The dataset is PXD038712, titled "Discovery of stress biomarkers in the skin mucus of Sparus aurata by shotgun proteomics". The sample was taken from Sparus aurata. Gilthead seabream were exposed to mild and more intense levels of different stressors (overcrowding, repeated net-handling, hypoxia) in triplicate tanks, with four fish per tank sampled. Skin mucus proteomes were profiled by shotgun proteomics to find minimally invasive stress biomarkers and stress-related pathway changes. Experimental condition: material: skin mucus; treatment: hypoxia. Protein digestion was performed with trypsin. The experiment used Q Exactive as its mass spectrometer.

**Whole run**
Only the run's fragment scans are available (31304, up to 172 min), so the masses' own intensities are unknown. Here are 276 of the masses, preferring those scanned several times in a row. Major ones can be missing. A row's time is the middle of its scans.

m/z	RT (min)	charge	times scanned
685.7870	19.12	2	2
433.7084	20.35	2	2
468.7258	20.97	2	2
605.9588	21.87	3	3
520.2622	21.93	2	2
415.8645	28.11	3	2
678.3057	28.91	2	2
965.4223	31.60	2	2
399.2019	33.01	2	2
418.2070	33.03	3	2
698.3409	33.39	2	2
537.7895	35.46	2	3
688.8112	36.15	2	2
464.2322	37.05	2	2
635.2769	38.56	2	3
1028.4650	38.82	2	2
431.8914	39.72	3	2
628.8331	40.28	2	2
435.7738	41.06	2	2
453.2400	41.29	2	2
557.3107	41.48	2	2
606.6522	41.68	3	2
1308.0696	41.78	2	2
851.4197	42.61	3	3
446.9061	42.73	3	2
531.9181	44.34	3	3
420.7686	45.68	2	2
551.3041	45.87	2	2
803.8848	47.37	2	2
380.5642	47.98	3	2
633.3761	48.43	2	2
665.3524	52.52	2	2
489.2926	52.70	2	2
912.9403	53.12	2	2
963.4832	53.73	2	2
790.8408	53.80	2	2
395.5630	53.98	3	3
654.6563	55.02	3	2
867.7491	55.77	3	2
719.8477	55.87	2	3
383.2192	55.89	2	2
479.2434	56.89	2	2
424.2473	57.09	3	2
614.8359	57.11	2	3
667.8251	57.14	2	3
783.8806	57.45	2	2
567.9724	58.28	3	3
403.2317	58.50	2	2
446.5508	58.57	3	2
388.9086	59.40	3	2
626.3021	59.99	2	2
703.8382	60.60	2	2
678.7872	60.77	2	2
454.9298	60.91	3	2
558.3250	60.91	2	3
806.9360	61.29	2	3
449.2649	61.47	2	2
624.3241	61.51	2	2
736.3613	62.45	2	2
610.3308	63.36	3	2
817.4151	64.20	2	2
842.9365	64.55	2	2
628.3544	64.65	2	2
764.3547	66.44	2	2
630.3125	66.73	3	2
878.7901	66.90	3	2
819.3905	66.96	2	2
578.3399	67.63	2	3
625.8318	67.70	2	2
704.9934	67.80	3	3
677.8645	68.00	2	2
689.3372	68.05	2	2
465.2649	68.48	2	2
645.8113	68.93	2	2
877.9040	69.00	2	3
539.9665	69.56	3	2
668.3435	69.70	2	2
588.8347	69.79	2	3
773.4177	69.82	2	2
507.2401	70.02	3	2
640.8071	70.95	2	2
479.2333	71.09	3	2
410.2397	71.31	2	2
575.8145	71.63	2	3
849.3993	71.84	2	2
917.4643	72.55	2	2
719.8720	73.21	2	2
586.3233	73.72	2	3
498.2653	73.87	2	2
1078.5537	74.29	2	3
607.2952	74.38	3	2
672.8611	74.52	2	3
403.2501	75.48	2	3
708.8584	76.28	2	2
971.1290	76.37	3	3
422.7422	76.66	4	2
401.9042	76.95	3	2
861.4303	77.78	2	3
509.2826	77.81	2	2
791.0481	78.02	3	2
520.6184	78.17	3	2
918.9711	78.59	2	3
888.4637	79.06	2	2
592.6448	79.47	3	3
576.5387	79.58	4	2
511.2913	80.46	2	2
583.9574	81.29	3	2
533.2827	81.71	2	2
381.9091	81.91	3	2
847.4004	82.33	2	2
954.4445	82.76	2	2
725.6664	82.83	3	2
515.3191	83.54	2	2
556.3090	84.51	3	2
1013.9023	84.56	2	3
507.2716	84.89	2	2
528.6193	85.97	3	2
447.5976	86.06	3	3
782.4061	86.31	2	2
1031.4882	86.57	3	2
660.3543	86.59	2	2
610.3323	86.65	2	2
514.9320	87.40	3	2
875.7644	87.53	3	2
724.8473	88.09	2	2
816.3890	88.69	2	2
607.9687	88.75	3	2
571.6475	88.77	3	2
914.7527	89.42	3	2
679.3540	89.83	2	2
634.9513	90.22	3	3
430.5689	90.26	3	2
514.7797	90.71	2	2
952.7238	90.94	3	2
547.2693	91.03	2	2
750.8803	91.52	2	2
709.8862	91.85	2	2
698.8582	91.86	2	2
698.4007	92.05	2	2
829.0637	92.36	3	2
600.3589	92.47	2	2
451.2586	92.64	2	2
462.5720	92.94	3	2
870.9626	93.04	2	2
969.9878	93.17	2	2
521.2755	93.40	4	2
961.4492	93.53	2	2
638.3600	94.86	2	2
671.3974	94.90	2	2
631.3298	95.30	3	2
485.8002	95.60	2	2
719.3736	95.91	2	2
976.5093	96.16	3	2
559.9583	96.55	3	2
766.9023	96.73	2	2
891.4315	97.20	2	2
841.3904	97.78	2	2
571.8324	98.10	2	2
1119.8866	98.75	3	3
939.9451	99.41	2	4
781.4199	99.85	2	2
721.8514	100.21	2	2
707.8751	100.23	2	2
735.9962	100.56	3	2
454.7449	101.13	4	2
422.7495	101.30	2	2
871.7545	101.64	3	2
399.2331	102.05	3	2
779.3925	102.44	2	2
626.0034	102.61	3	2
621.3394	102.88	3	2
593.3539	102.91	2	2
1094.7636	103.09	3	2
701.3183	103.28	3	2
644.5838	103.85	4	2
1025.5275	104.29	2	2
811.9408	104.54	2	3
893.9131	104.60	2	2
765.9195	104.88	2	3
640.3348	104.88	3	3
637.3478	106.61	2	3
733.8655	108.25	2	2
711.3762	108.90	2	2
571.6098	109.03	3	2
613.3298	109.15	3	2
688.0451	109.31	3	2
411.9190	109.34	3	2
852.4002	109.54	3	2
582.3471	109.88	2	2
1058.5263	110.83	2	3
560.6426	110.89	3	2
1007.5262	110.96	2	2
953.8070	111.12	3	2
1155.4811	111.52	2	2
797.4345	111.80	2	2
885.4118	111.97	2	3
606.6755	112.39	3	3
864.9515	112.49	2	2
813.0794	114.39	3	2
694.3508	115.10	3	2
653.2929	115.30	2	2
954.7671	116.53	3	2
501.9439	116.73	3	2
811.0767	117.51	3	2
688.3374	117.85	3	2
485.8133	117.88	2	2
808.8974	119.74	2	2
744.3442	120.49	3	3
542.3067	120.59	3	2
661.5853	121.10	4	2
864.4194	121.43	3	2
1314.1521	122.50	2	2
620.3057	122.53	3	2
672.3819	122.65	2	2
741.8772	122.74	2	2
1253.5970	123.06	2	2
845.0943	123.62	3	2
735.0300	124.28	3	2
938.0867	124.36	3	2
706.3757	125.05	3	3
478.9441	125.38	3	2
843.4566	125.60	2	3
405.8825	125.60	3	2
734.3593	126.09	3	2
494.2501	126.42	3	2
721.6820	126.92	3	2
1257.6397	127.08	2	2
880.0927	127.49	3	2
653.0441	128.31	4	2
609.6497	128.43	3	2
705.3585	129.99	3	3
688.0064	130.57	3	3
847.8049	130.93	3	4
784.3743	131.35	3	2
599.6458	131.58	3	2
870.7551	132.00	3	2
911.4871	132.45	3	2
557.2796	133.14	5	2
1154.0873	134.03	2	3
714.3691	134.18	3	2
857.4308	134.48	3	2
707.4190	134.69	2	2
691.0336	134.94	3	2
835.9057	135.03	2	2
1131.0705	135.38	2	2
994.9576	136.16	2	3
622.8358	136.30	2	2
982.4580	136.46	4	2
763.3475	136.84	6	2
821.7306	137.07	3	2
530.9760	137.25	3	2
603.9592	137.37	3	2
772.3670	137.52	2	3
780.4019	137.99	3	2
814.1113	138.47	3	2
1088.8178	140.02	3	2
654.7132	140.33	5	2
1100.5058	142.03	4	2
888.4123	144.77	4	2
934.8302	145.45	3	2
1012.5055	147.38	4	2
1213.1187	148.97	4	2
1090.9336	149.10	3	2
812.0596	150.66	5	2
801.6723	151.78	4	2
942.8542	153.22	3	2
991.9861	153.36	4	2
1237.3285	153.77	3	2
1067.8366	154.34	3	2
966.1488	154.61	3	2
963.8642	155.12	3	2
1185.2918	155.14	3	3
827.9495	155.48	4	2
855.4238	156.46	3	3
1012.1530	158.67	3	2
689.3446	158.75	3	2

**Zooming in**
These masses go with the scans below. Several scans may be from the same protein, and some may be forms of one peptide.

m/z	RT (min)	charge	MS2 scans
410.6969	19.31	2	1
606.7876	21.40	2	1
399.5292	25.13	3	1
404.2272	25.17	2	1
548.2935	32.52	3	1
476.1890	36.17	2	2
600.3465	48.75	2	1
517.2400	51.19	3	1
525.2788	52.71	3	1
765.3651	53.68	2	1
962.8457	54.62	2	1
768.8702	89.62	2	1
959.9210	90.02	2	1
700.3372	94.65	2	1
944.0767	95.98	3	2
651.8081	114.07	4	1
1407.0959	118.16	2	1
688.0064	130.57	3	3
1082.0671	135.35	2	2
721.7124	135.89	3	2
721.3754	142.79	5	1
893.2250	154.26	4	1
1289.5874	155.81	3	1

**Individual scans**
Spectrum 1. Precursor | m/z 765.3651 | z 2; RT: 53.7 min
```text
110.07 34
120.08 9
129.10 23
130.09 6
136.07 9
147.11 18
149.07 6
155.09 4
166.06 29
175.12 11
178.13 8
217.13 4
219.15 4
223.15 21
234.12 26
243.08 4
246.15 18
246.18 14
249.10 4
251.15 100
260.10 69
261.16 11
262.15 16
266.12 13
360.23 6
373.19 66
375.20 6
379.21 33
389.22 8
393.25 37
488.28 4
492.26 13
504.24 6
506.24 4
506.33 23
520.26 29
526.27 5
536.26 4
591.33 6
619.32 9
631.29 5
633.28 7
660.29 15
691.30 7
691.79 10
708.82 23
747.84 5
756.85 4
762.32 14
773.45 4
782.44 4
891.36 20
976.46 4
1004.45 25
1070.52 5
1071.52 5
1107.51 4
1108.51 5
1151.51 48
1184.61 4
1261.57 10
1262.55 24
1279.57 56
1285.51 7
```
Plausible peptides:
- LHQFLEEEEEAR - 99%
Protein: Nuclear factor 7, brain-like (LOC115596144, A0A671WF39)
Peaks accounted for: 175.12 [y1], 246.15 [y2], 375.20 [y3], 504.24 [y4], 633.28 [y5], 762.32 [y6], 891.36 [y7], 1004.45 [y8], 1151.51 [y9], 1279.57 [y10], 708.82 [y11++], 251.15 [b2], 379.21 [b3], 526.27 [b4], 1261.57 [y10-H2O], 1262.55 [y10-NH3], 631.29 [y10-H2O++], 223.15 [a2], 756.85 [precursor-NH3++], 261.16 [FL internal], 266.12 [HQ internal], 389.22 [QFL internal], 110.07 [H immonium], 120.08 [F immonium]

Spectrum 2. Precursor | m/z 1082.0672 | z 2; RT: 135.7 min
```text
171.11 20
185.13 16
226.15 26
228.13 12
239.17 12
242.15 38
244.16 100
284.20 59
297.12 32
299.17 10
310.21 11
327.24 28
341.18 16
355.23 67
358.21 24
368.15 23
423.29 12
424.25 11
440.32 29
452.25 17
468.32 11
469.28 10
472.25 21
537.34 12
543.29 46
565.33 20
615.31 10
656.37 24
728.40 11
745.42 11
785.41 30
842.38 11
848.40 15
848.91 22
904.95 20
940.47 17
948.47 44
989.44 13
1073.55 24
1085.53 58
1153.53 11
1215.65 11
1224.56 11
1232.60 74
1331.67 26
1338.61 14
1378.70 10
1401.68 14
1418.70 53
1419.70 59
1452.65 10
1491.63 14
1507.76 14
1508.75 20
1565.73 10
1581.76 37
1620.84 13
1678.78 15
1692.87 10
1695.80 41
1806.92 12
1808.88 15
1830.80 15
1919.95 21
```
Plausible peptides:
- LGLALNYSVFHYEIANNPK - 99%
Protein: 14-3-3 domain-containing protein (ywhaz, A0A671TNW1)
Peaks accounted for: 244.16 [y2], 358.21 [y3], 472.25 [y4], 543.29 [y5], 656.37 [y6], 785.41 [y7], 948.47 [y8], 1085.53 [y9], 1232.60 [y10], 1331.67 [y11], 1418.70 [y12], 1581.76 [y13], 1695.80 [y14], 848.40 [y14++], 1808.88 [y15], 904.95 [y15++], 940.47 [y16++], 171.11 [b2], 284.20 [b3], 355.23 [b4], 468.32 [b5], 745.42 [b7], 1215.65 [b11], 1378.70 [b12], 1507.76 [b13], 1620.84 [b14], 1919.95 [b17], 226.15 [y2-H2O], 341.18 [y3-NH3], 1401.68 [y12-NH3], 1678.78 [y14-NH3], 565.33 [b6-NH3], 728.40 [b7-NH3], 327.24 [a4], 440.32 [a5], 1073.55 [precursor-NH3++], 185.13 [LA internal], 228.13 [LN internal], 242.15 [GLA internal], 299.17 [ALN internal], 848.91 [y14++ iso1], 1419.70 [y12 iso1], 1508.75 [b13 iso1]

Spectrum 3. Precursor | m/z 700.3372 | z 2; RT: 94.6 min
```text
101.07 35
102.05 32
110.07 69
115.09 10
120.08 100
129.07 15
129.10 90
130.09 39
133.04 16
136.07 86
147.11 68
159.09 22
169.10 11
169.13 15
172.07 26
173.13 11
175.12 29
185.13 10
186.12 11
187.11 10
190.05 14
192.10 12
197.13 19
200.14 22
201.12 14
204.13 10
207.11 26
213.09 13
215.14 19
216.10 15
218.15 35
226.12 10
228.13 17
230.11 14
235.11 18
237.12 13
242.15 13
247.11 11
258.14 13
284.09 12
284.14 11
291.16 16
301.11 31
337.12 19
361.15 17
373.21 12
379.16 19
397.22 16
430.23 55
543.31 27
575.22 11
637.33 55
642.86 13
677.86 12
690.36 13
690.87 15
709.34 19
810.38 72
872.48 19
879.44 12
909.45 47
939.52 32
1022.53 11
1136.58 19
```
Plausible peptides:
- NGEC[+57.0215]PWILPDAK - 99%
Protein: S-adenosylmethionine synthase (mat2al, A0A671WRS4)
Peaks accounted for: 147.11 [y1], 218.15 [y2], 430.23 [y4], 543.31 [y5], 939.52 [y8], 172.07 [b2], 301.11 [b3], 129.10 [y1-H2O], 130.09 [y1-NH3], 200.14 [y2-H2O], 201.12 [y2-NH3], 284.09 [b3-NH3], 397.22 [PWI internal], 102.05 [E immonium], 133.04 [C(cam) immonium], 159.09 [W immonium]

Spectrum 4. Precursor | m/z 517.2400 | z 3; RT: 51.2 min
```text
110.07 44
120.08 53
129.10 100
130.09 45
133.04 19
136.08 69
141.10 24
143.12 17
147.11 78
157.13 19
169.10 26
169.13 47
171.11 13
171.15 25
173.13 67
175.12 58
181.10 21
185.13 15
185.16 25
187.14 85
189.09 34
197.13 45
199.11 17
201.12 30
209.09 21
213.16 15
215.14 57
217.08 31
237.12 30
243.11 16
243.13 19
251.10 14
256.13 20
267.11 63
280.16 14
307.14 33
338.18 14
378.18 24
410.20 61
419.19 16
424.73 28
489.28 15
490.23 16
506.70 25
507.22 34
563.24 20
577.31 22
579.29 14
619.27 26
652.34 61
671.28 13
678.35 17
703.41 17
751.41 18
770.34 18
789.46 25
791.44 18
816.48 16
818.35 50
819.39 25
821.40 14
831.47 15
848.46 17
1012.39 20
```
Plausible peptides:
- EPVVLSC[+57.0215]SHSFC[+57.0215]K - 55%
- DPVILSC[+57.0215]SHSFC[+57.0215]K - 10%
- another sequence or form - 35%
The fragments do not clearly separate these candidates.
Protein: Nuclear factor 7, brain-like (LOC115596144, A0A671WF39), if the peptide is right
Fragments explained for the first candidate: 147.11 [y1], 307.14 [y2], 1012.39 [y8], 506.70 [y8++], 563.24 [y9++], 129.10 [y1-H2O], 130.09 [y1-NH3], 209.09 [b2-H2O], 199.11 [a2], 110.07 [H immonium], 120.08 [F immonium], 133.04 [C(cam) immonium]

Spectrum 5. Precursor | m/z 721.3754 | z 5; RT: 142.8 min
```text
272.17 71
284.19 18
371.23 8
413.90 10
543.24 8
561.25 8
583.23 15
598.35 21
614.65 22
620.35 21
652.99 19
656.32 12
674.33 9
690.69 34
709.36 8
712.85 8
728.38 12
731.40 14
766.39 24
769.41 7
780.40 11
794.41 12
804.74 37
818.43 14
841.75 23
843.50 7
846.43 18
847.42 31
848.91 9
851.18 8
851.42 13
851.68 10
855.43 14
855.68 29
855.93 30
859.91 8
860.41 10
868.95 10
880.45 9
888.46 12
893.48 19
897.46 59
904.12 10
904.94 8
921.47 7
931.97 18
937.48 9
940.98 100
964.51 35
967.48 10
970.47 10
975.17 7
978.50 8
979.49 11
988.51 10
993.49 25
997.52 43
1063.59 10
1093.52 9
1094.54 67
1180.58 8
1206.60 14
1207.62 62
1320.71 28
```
Plausible peptides:
- ALSGAGHSLVAVQDNLIDAVWMDRPERPSTQLR - 90%
Protein: Xaa-Pro aminopeptidase 1 (XPNPEP1, A0A671WIK1)
Peaks accounted for: 620.35 [y10++], 413.90 [y10+++], 921.47 [y15++], 614.65 [y15+++], 652.99 [y16+++], 690.69 [y17+++], 728.38 [y18+++], 766.39 [y19+++], 1206.60 [y20++], 804.74 [y20+++], 847.42 [y21+++], 880.45 [y22+++], 904.12 [y23+++], 794.41 [b9], 893.48 [b10], 964.51 [b11], 1063.59 [b12], 970.47 [y16-NH3++]
Probably mixed in: GILSGTSDLLLTFDEAEVRK (3+, m/z 722.05): 284.19 [b3], 371.23 [b4], 731.40 [y6], 846.43 [y7], 993.49 [y8], 1094.54 [y9], 1207.62 [y10], 1320.71 [y11]

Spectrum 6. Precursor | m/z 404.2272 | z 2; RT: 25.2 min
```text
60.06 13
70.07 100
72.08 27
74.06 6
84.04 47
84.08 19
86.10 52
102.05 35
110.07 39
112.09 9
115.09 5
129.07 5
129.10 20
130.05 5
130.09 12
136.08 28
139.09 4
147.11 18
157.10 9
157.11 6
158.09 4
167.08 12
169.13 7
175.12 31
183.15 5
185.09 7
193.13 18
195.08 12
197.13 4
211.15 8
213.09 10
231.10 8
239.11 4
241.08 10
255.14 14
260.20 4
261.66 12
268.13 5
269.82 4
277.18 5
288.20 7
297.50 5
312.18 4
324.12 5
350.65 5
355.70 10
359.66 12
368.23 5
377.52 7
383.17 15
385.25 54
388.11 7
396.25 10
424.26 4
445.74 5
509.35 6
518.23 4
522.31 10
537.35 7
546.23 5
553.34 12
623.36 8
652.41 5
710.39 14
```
Plausible peptides:
- PSTHPIR - 99%
Protein: 14-3-3 domain-containing protein (ywhaz, A0A671TNW1)
Peaks accounted for: 175.12 [y1], 288.20 [y2], 385.25 [y3], 522.31 [y4], 261.66 [y4++], 623.36 [y5], 312.18 [y5++], 710.39 [y6], 355.70 [y6++], 185.09 [b2], 157.11 [y1-H2O], 158.09 [y1-NH3], 368.23 [y3-NH3], 167.08 [b2-H2O], 268.13 [b3-H2O], 157.10 [a2], 239.11 [TH internal], 70.07 [P immonium], 74.06 [T immonium], 86.10 [L/I immonium], 110.07 [H immonium], 112.09 [R-NH3 immonium]

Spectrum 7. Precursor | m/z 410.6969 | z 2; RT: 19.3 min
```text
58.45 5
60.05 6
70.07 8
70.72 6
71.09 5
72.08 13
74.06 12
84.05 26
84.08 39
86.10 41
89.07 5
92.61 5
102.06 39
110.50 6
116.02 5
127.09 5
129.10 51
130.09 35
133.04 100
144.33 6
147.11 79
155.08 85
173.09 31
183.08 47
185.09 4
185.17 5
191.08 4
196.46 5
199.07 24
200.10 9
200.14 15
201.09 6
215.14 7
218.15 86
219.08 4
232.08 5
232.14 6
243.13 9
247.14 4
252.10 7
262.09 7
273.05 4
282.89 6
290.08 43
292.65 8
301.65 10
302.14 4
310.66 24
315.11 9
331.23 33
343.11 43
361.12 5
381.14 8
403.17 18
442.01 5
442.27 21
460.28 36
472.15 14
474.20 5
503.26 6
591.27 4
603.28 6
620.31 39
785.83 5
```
Plausible peptides:
- EAC[+57.0215]ELAK - 99%
Protein: 14-3-3 domain-containing protein (ywhaz, A0A671TNW1)
Peaks accounted for: 147.11 [y1], 218.15 [y2], 331.23 [y3], 460.28 [y4], 620.31 [y5], 310.66 [y5++], 201.09 [b2], 361.12 [b3], 129.10 [y1-H2O], 130.09 [y1-NH3], 200.14 [y2-H2O], 442.27 [y4-H2O], 603.28 [y5-NH3], 301.65 [y5-H2O++], 302.14 [y5-NH3++], 183.08 [b2-H2O], 343.11 [b3-H2O], 472.15 [b4-H2O], 102.06 [a1], 173.09 [a2], 215.14 [EL-CO internal], 232.08 [AC[+57.0215] internal], 243.13 [EL internal], 262.09 [C[+57.0215]E-CO internal], 290.08 [C[+57.0215]E internal], 403.17 [C[+57.0215]EL internal], 474.20 [AC[+57.0215]EL internal], 84.05 [E-H2O immonium], 84.08 [K-NH3 immonium], 86.10 [L/I immonium], 133.04 [C(cam) immonium]

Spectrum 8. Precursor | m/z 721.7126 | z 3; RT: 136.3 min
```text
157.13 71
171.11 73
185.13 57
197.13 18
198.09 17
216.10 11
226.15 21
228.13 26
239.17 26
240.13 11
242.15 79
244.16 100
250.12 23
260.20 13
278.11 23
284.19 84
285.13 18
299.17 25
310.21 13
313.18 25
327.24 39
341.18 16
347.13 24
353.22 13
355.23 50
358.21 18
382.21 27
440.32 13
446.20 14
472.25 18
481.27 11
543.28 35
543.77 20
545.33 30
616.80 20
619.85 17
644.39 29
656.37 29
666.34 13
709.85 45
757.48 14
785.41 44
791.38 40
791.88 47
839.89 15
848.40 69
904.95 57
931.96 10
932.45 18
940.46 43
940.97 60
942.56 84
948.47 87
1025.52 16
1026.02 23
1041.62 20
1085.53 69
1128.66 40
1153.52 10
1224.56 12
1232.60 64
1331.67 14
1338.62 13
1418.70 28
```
Same neutral mass as scan 2, in a different charge state. The peaks in common include scan 2's y8, y9, y10, y11, y12, y14++, y15++ and y16++.
Plausible peptides:
- LGLALNYSVFHYEIANNPK - 99%
Protein: 14-3-3 domain-containing protein (ywhaz, A0A671TNW1)
Peaks accounted for: 244.16 [y2], 358.21 [y3], 472.25 [y4], 543.28 [y5], 656.37 [y6], 785.41 [y7], 948.47 [y8], 1085.53 [y9], 1232.60 [y10], 616.80 [y10++], 1331.67 [y11], 666.34 [y11++], 1418.70 [y12], 709.85 [y12++], 791.38 [y13++], 848.40 [y14++], 904.95 [y15++], 940.46 [y16++], 1025.52 [y18++], 171.11 [b2], 284.19 [b3], 355.23 [b4], 226.15 [y2-H2O], 341.18 [y3-NH3], 839.89 [y14-NH3++], 931.96 [y16-NH3++], 327.24 [a4], 157.13 [LA-CO internal], 185.13 [LA internal], 228.13 [LN internal], 242.15 [GLA internal], 250.12 [NY-CO internal], 278.11 [NY internal], 285.13 [FH internal], 299.17 [ALN internal], 791.88 [y13++ iso1], 932.45 [y16-NH3++ iso1], 940.97 [y16++ iso1], 1026.02 [y18++ iso1]

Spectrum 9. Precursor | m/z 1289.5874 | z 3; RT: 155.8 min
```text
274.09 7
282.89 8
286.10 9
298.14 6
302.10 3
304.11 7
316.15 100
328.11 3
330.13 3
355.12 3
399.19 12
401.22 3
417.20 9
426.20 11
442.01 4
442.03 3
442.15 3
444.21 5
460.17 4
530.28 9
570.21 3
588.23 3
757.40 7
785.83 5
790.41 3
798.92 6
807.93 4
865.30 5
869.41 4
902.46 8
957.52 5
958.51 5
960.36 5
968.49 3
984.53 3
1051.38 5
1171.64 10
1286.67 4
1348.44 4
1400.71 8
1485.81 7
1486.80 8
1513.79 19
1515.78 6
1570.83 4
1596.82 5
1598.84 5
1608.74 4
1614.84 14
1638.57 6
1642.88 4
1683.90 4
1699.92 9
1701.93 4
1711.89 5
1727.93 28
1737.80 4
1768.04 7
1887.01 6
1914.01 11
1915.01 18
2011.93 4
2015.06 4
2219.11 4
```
Plausible peptides:
- DSTLIMQLLRDNLTLWTSDSC[+57.0215]QADGEDSEQQPAE - 90%
Protein: 14-3-3 domain-containing protein (ywhaz, A0A671TNW1)
Peaks accounted for: 316.15 [y3], 444.21 [y4], 304.11 [b3], 417.20 [b4], 530.28 [b5], 902.46 [b8], 1171.64 [b10], 1286.67 [b11], 1400.71 [b12], 1513.79 [b13], 757.40 [b13++], 1614.84 [b14], 807.93 [b14++], 1727.93 [b15], 1914.01 [b16], 2015.06 [b17], 298.14 [y3-H2O], 426.20 [y4-H2O], 286.10 [b3-H2O], 399.19 [b4-H2O], 1596.82 [b14-H2O], 798.92 [b14-H2O++], 1485.81 [a13], 1699.92 [a15], 302.10 [DGE internal], 401.22 [TLW internal], 460.17 [DSEQ internal], 1486.80 [a13 iso1], 1915.01 [b16 iso1]

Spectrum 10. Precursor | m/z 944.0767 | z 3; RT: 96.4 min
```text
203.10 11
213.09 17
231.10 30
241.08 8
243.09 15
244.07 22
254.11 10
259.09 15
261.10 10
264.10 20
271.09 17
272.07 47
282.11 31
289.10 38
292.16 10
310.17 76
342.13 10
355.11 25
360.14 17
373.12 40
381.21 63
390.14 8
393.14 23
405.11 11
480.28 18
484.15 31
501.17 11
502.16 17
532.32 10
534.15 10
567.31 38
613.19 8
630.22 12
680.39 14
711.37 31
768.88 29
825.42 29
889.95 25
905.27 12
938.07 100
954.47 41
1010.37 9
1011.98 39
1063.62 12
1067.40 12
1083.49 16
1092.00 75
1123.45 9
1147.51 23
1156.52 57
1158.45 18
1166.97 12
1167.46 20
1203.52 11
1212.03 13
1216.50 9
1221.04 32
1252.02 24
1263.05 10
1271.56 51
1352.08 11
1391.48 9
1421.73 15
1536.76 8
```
Plausible peptides:
- QC[+57.0215]TEEC[+57.0215]DEELDNEDRNLLSVAYK - 99%
Protein: 14-3-3 domain-containing protein (ywhaz, A0A671TNW1)
Peaks accounted for: 310.17 [y2], 381.21 [y3], 480.28 [y4], 567.31 [y5], 680.39 [y6], 1063.62 [y9], 532.32 [y9++], 1421.73 [y12], 711.37 [y12++], 1536.76 [y13], 768.88 [y13++], 825.42 [y14++], 889.95 [y15++], 954.47 [y16++], 1011.98 [y17++], 1092.00 [y18++], 1156.52 [y19++], 1221.04 [y20++], 1271.56 [y21++], 289.10 [b2], 390.14 [b3], 292.16 [y2-H2O], 1083.49 [y18-NH3++], 1147.51 [y19-H2O++], 1212.03 [y20-H2O++], 1263.05 [y21-NH3++], 271.09 [b2-H2O], 272.07 [b2-NH3], 373.12 [b3-NH3], 501.17 [b4-H2O], 502.16 [b4-NH3], 630.22 [b5-H2O], 905.27 [b7-H2O], 1391.48 [b11-H2O], 1010.37 [b16-H2O++], 1067.40 [b17-NH3++], 1123.45 [b18-H2O++], 1166.97 [b19-H2O++], 1167.46 [b19-NH3++], 1216.50 [b20-H2O++], 1252.02 [b21-H2O++], 261.10 [a2], 938.07 [precursor-H2O+++], 203.10 [TE-CO internal], 213.09 [TE-H2O internal], 231.10 [TE internal], 241.08 [EE-H2O internal], 259.09 [EE internal], 342.13 [TEE-H2O internal], 360.14 [TEE internal], 405.11 [EC[+57.0215]D internal], 534.15 [EEC[+57.0215]D internal]

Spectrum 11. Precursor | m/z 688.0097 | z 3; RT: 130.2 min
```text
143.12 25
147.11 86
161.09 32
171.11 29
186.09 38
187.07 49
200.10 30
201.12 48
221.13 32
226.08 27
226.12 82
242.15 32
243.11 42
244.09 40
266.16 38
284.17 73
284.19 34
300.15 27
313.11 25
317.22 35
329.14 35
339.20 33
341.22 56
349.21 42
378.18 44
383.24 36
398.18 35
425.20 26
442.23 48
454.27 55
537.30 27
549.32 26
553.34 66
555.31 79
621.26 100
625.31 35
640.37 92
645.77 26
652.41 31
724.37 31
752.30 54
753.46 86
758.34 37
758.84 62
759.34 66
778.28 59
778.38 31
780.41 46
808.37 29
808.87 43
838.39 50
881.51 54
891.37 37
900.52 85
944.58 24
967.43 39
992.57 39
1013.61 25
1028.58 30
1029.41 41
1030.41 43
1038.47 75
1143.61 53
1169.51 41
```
Plausible peptides:
- QAEIIPQLMAEC[+57.0215]ESITTK - 99%
Protein: Homer scaffold protein 2 (HOMER2, A0A671Y710)
Peaks accounted for: 147.11 [y1], 349.21 [y3], 549.32 [y5], 838.39 [y7], 967.43 [y8], 1038.47 [y9], 1169.51 [y10], 200.10 [b2], 329.14 [b3], 442.23 [b4], 555.31 [b5], 266.16 [y5-H2O++], 425.20 [b4-NH3], 537.30 [b5-H2O], 339.20 [IPQ internal]

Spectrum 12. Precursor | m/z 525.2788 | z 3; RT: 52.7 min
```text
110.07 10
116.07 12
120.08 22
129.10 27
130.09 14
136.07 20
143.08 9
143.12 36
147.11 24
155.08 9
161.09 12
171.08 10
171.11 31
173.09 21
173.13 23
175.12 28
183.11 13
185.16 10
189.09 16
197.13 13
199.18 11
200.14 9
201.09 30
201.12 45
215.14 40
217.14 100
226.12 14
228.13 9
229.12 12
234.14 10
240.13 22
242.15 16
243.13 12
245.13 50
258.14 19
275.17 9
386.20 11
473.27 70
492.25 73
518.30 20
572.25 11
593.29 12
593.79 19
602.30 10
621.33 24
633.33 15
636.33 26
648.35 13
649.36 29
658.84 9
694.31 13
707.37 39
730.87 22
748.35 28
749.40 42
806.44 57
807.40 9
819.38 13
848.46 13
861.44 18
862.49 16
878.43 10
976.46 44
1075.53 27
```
Plausible peptides:
- IGSLQVDIDDSRQK - 99%
Protein: Homer scaffold protein 2 (HOMER2, A0A671Y710)
Peaks accounted for: 147.11 [y1], 275.17 [y2], 518.30 [y4], 633.33 [y5], 748.35 [y6], 861.44 [y7], 976.46 [y8], 1075.53 [y9], 602.30 [y10++], 658.84 [y11++], 730.87 [y13++], 171.11 [b2], 258.14 [b3], 129.10 [y1-H2O], 130.09 [y1-NH3], 593.29 [y10-H2O++], 593.79 [y10-NH3++], 240.13 [b3-H2O], 143.12 [a2], 386.20 [GSLQ internal]

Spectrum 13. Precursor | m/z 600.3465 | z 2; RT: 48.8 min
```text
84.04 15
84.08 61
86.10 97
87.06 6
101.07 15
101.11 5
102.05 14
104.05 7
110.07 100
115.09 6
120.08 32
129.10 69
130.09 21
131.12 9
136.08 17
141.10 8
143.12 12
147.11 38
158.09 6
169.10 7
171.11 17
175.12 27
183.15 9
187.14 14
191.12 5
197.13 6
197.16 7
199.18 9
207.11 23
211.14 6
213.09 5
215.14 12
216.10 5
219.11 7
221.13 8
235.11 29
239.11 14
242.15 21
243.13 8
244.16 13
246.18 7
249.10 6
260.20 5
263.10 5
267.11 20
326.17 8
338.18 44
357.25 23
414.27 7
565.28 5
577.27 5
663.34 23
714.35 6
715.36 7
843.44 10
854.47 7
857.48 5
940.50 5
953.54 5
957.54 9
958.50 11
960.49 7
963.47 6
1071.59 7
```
Plausible peptides:
- KLEETLEPLK - 99%
Protein: Nuclear factor 7, brain-like (LOC115596144, A0A671WF39) (or a close relative)
Peaks accounted for: 147.11 [y1], 260.20 [y2], 357.25 [y3], 958.50 [y8], 1071.59 [y9], 843.44 [b7], 940.50 [b8], 129.10 [y1-H2O], 130.09 [y1-NH3], 101.11 [a1], 84.04 [E-H2O immonium], 84.08 [K-NH3 immonium], 86.10 [L/I immonium], 102.05 [E immonium]

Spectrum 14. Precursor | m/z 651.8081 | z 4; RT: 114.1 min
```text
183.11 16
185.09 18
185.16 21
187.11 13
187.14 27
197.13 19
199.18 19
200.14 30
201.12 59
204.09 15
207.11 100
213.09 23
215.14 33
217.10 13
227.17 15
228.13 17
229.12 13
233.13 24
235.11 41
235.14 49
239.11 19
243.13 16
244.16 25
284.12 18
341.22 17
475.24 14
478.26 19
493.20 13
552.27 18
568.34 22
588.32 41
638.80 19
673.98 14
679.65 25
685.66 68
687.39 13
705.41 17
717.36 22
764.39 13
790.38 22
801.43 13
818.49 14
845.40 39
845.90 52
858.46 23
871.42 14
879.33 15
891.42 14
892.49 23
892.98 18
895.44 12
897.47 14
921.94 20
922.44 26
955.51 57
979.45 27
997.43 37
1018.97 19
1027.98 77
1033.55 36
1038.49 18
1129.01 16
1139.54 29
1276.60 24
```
Plausible peptides:
- LSFSDPDTNTHLHTFTHTFTER - 98%
Protein: Nuclear factor 7, brain-like (LOC115596144, A0A671WF39)
Peaks accounted for: 552.27 [y4], 790.38 [y6], 891.42 [y7], 1038.49 [y8], 1139.54 [y9], 1276.60 [y10], 638.80 [y10++], 871.42 [y14++], 921.94 [y15++], 979.45 [y16++], 1027.98 [y17++], 685.66 [y17+++], 1129.01 [y19++], 201.12 [b2], 1018.97 [y17-H2O++], 183.11 [b2-H2O], 922.44 [y15++ iso1]

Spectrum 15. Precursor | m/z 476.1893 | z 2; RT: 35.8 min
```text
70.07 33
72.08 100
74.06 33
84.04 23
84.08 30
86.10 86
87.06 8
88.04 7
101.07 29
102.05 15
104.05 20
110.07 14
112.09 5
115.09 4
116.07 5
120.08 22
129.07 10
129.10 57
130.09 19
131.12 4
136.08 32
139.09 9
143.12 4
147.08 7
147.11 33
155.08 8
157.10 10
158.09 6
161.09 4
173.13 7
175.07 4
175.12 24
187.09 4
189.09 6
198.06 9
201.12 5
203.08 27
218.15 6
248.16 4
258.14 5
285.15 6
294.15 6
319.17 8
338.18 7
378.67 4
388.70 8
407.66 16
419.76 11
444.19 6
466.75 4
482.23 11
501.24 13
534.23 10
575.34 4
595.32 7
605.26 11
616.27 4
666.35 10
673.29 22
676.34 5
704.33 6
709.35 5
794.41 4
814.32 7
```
Plausible peptides:
- M[+15.9949]MGDYYR - 60%
- MM[+15.9949]GDYYR - 25%
Too few site-determining ions to place the modification firmly.
Protein: 14-3-3 domain-containing protein (ywhaz, A0A671TNW1)
Fragments explained for the first candidate: 175.12 [y1], 338.18 [y2], 501.24 [y3], 616.27 [y4], 673.29 [y5], 158.09 [y1-NH3], 444.19 [precursor-CH4SO++], 88.04 [D immonium], 104.05 [M immonium], 112.09 [R-NH3 immonium], 136.08 [Y immonium]

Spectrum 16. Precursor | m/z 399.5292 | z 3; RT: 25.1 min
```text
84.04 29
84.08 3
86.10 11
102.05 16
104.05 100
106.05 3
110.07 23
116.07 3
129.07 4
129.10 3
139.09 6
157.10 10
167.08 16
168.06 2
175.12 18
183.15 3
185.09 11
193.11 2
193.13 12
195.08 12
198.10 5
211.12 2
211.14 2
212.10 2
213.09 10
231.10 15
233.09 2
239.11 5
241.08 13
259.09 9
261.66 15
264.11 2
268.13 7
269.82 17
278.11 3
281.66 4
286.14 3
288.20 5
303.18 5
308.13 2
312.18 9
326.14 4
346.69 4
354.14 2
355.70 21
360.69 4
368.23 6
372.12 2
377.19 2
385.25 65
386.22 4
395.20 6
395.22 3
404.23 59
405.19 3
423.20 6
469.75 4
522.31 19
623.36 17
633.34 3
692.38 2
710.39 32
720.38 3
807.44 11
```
Compared with scan 6, the neutral mass is about 389.13 Da heavier. The peaks in common include scan 6's y2, y3, y4, y4++, y5, y5++, y6 and y6++.
Plausible peptides:
- EEMPSTHPIR - 99%
Protein: 14-3-3 domain-containing protein (ywhaz, A0A671TNW1)
Peaks accounted for: 175.12 [y1], 288.20 [y2], 385.25 [y3], 193.13 [y3++], 522.31 [y4], 261.66 [y4++], 623.36 [y5], 312.18 [y5++], 710.39 [y6], 355.70 [y6++], 807.44 [y7], 404.23 [y7++], 269.82 [y7+++], 469.75 [y8++], 259.09 [b2], 368.23 [y3-NH3], 303.18 [y5-H2O++], 692.38 [y6-H2O], 346.69 [y6-H2O++], 395.22 [y7-H2O++], 241.08 [b2-H2O], 372.12 [b3-H2O], 102.05 [a1], 231.10 [a2], 157.10 [PS-CO internal], 167.08 [PS-H2O internal], 183.15 [PI-CO internal], 185.09 [PS internal], 211.12 [TH-CO internal], 211.14 [PI internal], 239.11 [TH internal], 268.13 [PST-H2O internal], 286.14 [PST internal], 308.13 [STH-H2O internal], 326.14 [STH internal], 423.20 [PSTH internal], 84.04 [E-H2O immonium], 86.10 [L/I immonium], 104.05 [M immonium], 110.07 [H immonium]

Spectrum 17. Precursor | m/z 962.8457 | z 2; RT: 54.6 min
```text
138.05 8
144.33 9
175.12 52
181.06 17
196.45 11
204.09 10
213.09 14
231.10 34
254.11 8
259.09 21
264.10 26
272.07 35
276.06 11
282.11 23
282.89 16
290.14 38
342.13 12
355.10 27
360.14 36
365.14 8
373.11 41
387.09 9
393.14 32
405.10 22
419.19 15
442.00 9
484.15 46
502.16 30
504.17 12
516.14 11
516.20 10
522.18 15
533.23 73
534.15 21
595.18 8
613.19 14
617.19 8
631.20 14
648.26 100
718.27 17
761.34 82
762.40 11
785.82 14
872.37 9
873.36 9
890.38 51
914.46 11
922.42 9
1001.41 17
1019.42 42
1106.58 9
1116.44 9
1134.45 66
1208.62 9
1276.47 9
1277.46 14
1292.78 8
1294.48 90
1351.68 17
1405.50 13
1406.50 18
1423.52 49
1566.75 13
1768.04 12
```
Plausible peptides:
- [-17.0265]-QC[+57.0215]TEEC[+57.0215]DEELDNEDR - 99%
Protein: 14-3-3 domain-containing protein (ywhaz, A0A671TNW1)
Peaks accounted for: 175.12 [y1], 290.14 [y2], 419.19 [y3], 533.23 [y4], 648.26 [y5], 761.34 [y6], 890.38 [y7], 1019.42 [y8], 1134.45 [y9], 1294.48 [y10], 1423.52 [y11], 272.07 [b2], 373.11 [b3], 502.16 [b4], 631.20 [b5], 516.20 [y4-NH3], 872.37 [y7-H2O], 873.36 [y7-NH3], 1001.41 [y8-H2O], 1116.44 [y9-H2O], 1276.47 [y10-H2O], 1277.46 [y10-NH3], 1405.50 [y11-H2O], 1406.50 [y11-NH3], 355.10 [b3-H2O], 484.15 [b4-H2O], 613.19 [b5-H2O], 213.09 [TE-H2O internal], 231.10 [TE internal], 259.09 [EE internal], 276.06 [C[+57.0215]D internal], 342.13 [TEE-H2O internal], 360.14 [TEE internal], 387.09 [EC[+57.0215]D-H2O internal], 405.10 [EC[+57.0215]D internal], 534.15 [EEC[+57.0215]D internal]

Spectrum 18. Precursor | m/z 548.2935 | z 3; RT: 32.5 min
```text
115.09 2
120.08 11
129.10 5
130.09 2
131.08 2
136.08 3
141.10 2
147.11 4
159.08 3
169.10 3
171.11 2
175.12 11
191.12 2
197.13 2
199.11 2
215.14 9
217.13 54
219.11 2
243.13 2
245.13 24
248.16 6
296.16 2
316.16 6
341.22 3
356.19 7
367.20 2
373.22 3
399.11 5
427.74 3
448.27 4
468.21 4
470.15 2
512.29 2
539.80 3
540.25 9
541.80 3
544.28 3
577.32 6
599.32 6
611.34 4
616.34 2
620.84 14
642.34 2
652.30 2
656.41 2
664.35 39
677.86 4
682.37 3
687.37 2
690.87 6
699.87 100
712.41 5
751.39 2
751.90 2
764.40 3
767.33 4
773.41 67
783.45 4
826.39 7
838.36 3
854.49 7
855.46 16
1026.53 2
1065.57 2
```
Plausible peptides:
- PFASSAARPAAAATPTR - 90%
Protein: Adenylyl cyclase-associated protein (CAP1, A0A671U7N5)
Peaks accounted for: 175.12 [y1], 373.22 [y3], 616.34 [y6], 687.37 [y7], 855.46 [y9], 541.80 [y11++], 577.32 [y12++], 620.84 [y13++], 664.35 [y14++], 699.87 [y15++], 773.41 [y16++], 245.13 [b2], 316.16 [b3], 356.19 [y3-NH3], 1065.57 [y11-NH3], 690.87 [y15-H2O++], 764.40 [y16-H2O++], 217.13 [a2], 131.08 [AS-CO internal], 141.10 [PA-CO internal], 159.08 [AS internal], 169.10 [PA internal], 171.11 [TP-CO internal], 191.12 [FA-CO internal], 199.11 [TP internal], 219.11 [FA internal], 120.08 [F immonium]

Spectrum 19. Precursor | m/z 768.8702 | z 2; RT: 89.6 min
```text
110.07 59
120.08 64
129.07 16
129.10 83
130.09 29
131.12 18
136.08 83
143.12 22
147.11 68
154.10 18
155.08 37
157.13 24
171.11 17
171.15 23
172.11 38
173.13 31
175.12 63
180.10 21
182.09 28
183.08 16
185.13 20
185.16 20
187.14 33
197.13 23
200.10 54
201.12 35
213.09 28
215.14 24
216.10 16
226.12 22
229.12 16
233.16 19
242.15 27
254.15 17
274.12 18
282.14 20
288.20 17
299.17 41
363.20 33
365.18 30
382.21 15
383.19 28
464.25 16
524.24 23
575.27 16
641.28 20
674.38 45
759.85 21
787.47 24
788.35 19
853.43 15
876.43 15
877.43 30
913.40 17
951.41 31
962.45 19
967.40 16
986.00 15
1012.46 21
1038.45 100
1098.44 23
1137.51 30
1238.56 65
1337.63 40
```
Plausible peptides:
- QAVTVSYFYDSTR - 99%
Protein: Homer scaffold protein 2 (HOMER2, A0A671Y710)
Peaks accounted for: 175.12 [y1], 363.20 [y3], 641.28 [y5], 788.35 [y6], 951.41 [y7], 1038.45 [y8], 1137.51 [y9], 1238.56 [y10], 1337.63 [y11], 200.10 [b2], 299.17 [b3], 182.09 [b2-H2O], 183.08 [b2-NH3], 282.14 [b3-NH3], 382.21 [b4-H2O], 383.19 [b4-NH3], 172.11 [a2], 759.85 [precursor-H2O++], 143.12 [AV-CO internal], 171.11 [AV internal], 173.13 [VT-CO internal], 201.12 [VT internal], 120.08 [F immonium], 136.08 [Y immonium]

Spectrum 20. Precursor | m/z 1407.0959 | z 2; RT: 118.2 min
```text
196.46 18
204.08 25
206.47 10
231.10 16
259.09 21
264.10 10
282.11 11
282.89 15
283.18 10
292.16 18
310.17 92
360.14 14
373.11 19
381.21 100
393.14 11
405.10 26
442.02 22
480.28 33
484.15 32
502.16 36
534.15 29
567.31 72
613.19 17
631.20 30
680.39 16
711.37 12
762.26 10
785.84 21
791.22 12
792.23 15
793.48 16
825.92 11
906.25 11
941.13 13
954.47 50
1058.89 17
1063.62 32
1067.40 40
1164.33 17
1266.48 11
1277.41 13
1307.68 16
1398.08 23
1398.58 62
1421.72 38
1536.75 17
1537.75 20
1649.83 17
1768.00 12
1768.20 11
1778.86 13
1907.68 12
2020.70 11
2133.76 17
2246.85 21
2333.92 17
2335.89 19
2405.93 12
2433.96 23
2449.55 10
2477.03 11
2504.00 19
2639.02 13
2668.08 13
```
Compared with scan 10, the neutral mass is about 17.03 Da lighter. Shared peaks include scan 10's y4, y5, y6, y9, y12, y12++, y13 and y16++. Shifted by that mass: that scan's b3 to 373.11.
Plausible peptides:
- [-17.0265]-QC[+57.0215]TEEC[+57.0215]DEELDNEDRNLLSVAYK - 99%
Protein: 14-3-3 domain-containing protein (ywhaz, A0A671TNW1)
Peaks accounted for: 310.17 [y2], 381.21 [y3], 480.28 [y4], 567.31 [y5], 680.39 [y6], 793.48 [y7], 1063.62 [y9], 1307.68 [y11], 1421.72 [y12], 711.37 [y12++], 1536.75 [y13], 1649.83 [y14], 954.47 [y16++], 373.11 [b3], 502.16 [b4], 631.20 [b5], 791.22 [b6], 906.25 [b7], 1164.33 [b9], 1277.41 [b10], 2020.70 [b16], 2133.76 [b17], 1067.40 [b17++], 2246.85 [b18], 2504.00 [b21], 292.16 [y2-H2O], 484.15 [b4-H2O], 613.19 [b5-H2O], 1058.89 [b17-NH3++], 1398.08 [precursor-H2O++], 1398.58 [precursor-NH3++], 231.10 [TE internal], 259.09 [EE internal], 360.14 [TEE internal], 405.10 [EC[+57.0215]D internal], 534.15 [EEC[+57.0215]D internal], 1537.75 [y13 iso1]

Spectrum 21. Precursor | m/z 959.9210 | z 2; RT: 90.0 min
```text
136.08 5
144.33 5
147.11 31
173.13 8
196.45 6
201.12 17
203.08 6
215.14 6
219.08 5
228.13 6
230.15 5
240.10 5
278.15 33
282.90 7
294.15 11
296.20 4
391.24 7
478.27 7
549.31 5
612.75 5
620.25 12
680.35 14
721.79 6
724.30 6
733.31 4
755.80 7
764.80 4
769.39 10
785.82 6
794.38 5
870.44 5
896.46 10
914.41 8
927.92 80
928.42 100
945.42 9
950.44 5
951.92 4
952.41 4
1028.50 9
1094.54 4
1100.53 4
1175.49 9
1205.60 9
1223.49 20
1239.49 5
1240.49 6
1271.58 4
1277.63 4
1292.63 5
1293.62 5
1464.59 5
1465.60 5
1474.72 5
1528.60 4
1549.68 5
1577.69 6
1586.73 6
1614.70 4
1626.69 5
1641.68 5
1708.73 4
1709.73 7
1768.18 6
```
Plausible peptides:
- M[+15.9949]AEQAERYEDMASLMK - 90%
Protein: 14-3-3 domain-containing protein (ywhaz, A0A671TNW1)
Peaks accounted for: 147.11 [y1], 278.15 [y2], 391.24 [y3], 478.27 [y4], 549.31 [y5], 680.35 [y6], 219.08 [b2], 1239.49 [b10], 620.25 [b10++], 1528.60 [b13], 764.80 [b13++], 1641.68 [b14], 1175.49 [b10-CH4SO], 1464.59 [b13-CH4SO], 755.80 [b13-H2O++], 1577.69 [b14-CH4SO], 1708.73 [b15-CH4SO], 927.92 [precursor-CH4SO++], 136.08 [Y immonium], 928.42 [precursor-CH4SO++ iso1], 1240.49 [b10 iso1], 1465.60 [b13-CH4SO iso1], 1709.73 [b15-CH4SO iso1]
Probably mixed in: SSGLTFNLETTPSGPQQR (2+, m/z 960.48): 769.39 [y7], 870.44 [y8], 1100.53 [y10], 1474.72 [y13]

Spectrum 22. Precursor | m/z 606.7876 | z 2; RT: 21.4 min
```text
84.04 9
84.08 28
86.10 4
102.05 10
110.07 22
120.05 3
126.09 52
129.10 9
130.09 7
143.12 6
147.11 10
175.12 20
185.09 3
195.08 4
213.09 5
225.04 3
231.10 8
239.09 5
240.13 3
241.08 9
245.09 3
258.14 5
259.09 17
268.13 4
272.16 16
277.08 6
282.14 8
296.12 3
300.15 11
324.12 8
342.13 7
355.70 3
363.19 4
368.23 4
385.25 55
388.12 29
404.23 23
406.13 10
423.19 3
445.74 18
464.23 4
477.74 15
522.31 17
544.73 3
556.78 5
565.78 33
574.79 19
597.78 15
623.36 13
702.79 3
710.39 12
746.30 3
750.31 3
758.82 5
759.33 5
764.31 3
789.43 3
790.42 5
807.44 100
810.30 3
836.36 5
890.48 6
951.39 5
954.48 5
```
Against scan 16, the neutral mass is about 15.99 Da heavier. Shared peaks include that scan's y1, y3, y4, y5, y6, y6++, y7 and y7++. Moved by the same mass, divided by the ion's charge: scan 16's y8++ to 477.74.
Plausible peptides:
- EEM[+15.9949]PSTHPIR - 99%
Protein: 14-3-3 domain-containing protein (ywhaz, A0A671TNW1)
Peaks accounted for: 175.12 [y1], 385.25 [y3], 522.31 [y4], 623.36 [y5], 710.39 [y6], 355.70 [y6++], 807.44 [y7], 404.23 [y7++], 954.48 [y8], 477.74 [y8++], 259.09 [b2], 406.13 [b3], 368.23 [y3-NH3], 789.43 [y7-H2O], 790.42 [y7-NH3], 890.48 [y8-CH4SO], 445.74 [y8-CH4SO++], 241.08 [b2-H2O], 342.13 [b3-CH4SO], 388.12 [b3-H2O], 810.30 [b7-H2O], 102.05 [a1], 231.10 [a2], 574.79 [precursor-CH4SO++], 597.78 [precursor-H2O++], 185.09 [PS internal], 245.09 [M[+15.9949]P internal], 277.08 [EM[+15.9949] internal], 84.04 [E-H2O immonium], 86.10 [L/I immonium], 110.07 [H immonium]

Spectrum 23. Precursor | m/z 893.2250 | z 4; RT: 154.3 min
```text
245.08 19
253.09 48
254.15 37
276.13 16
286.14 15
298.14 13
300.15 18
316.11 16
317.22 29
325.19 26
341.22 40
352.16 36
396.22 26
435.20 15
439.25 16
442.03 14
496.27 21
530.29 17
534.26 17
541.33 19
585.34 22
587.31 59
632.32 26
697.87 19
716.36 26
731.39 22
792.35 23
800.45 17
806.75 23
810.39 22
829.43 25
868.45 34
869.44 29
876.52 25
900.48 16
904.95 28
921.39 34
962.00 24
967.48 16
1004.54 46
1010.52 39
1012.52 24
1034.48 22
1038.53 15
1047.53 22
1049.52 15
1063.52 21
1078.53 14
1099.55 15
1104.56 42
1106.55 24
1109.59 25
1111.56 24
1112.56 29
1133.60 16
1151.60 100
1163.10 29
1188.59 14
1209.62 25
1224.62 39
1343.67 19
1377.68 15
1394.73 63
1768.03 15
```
Plausible peptides: unidentified

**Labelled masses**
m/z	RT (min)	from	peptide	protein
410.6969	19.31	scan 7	EAC[+57.0215]ELAK	ywhaz
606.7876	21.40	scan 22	EEM[+15.9949]PSTHPIR	ywhaz
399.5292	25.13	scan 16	EEMPSTHPIR	ywhaz
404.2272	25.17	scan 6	PSTHPIR	ywhaz
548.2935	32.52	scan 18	PFASSAARPAAAATPTR	CAP1
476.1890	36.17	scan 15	M[+15.9949]MGDYYR (site uncertain)	ywhaz
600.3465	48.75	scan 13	KLEETLEPLK	Nuclear factor 7, brain-like (A0A671WF39) (or a close relative)
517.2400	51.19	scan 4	EPVVLSC[+57.0215]SHSFC[+57.0215]K (uncertain)	Nuclear factor 7, brain-like (A0A671WF39), if the peptide is right
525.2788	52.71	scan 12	IGSLQVDIDDSRQK	HOMER2
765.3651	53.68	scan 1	LHQFLEEEEEAR	Nuclear factor 7, brain-like (A0A671WF39)
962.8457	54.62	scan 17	[-17.0265]-QC[+57.0215]TEEC[+57.0215]DEELDNEDR	ywhaz
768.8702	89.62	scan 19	QAVTVSYFYDSTR	HOMER2
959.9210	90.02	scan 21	M[+15.9949]AEQAERYEDMASLMK	ywhaz
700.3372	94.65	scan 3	NGEC[+57.0215]PWILPDAK	mat2al
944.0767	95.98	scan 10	QC[+57.0215]TEEC[+57.0215]DEELDNEDRNLLSVAYK	ywhaz
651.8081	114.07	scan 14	LSFSDPDTNTHLHTFTHTFTER	Nuclear factor 7, brain-like (A0A671WF39)
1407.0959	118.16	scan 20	[-17.0265]-QC[+57.0215]TEEC[+57.0215]DEELDNEDRNLLSVAYK	ywhaz
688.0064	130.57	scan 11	QAEIIPQLMAEC[+57.0215]ESITTK	HOMER2
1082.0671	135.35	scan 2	LGLALNYSVFHYEIANNPK	ywhaz
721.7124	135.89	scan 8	LGLALNYSVFHYEIANNPK	ywhaz
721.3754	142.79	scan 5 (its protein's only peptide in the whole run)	ALSGAGHSLVAVQDNLIDAVWMDRPERPSTQLR	XPNPEP1 (rests on one peptide)
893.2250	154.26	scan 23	not assigned	-
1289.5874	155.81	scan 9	DSTLIMQLLRDNLTLWTSDSC[+57.0215]QADGEDSEQQPAE	ywhaz

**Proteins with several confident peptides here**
- Scans 1, 13 and 14: 3 peptides of Nuclear factor 7, brain-like (LOC115596144, A0A671WF39). These scans cover residues 130-139, 177-188 and 414-435 of its 463 residues. 1 of the peptides could also come from a close relative. Scan 4 may belong here too.
- Scans 2, 6, 7, 8, 9, 10, 15, 16, 17, 20, 21 and 22: 9 peptides of 14-3-3 domain-containing protein (ywhaz, A0A671TNW1). These scans cover residues 13-51, 122-128, 159-194 and 214-247 of its 247 residues.
- Scans 11, 12 and 19: 3 peptides of Homer scaffold protein 2 (HOMER2, A0A671Y710). These scans cover residues 30-42, 285-302 and 317-330 of its 366 residues.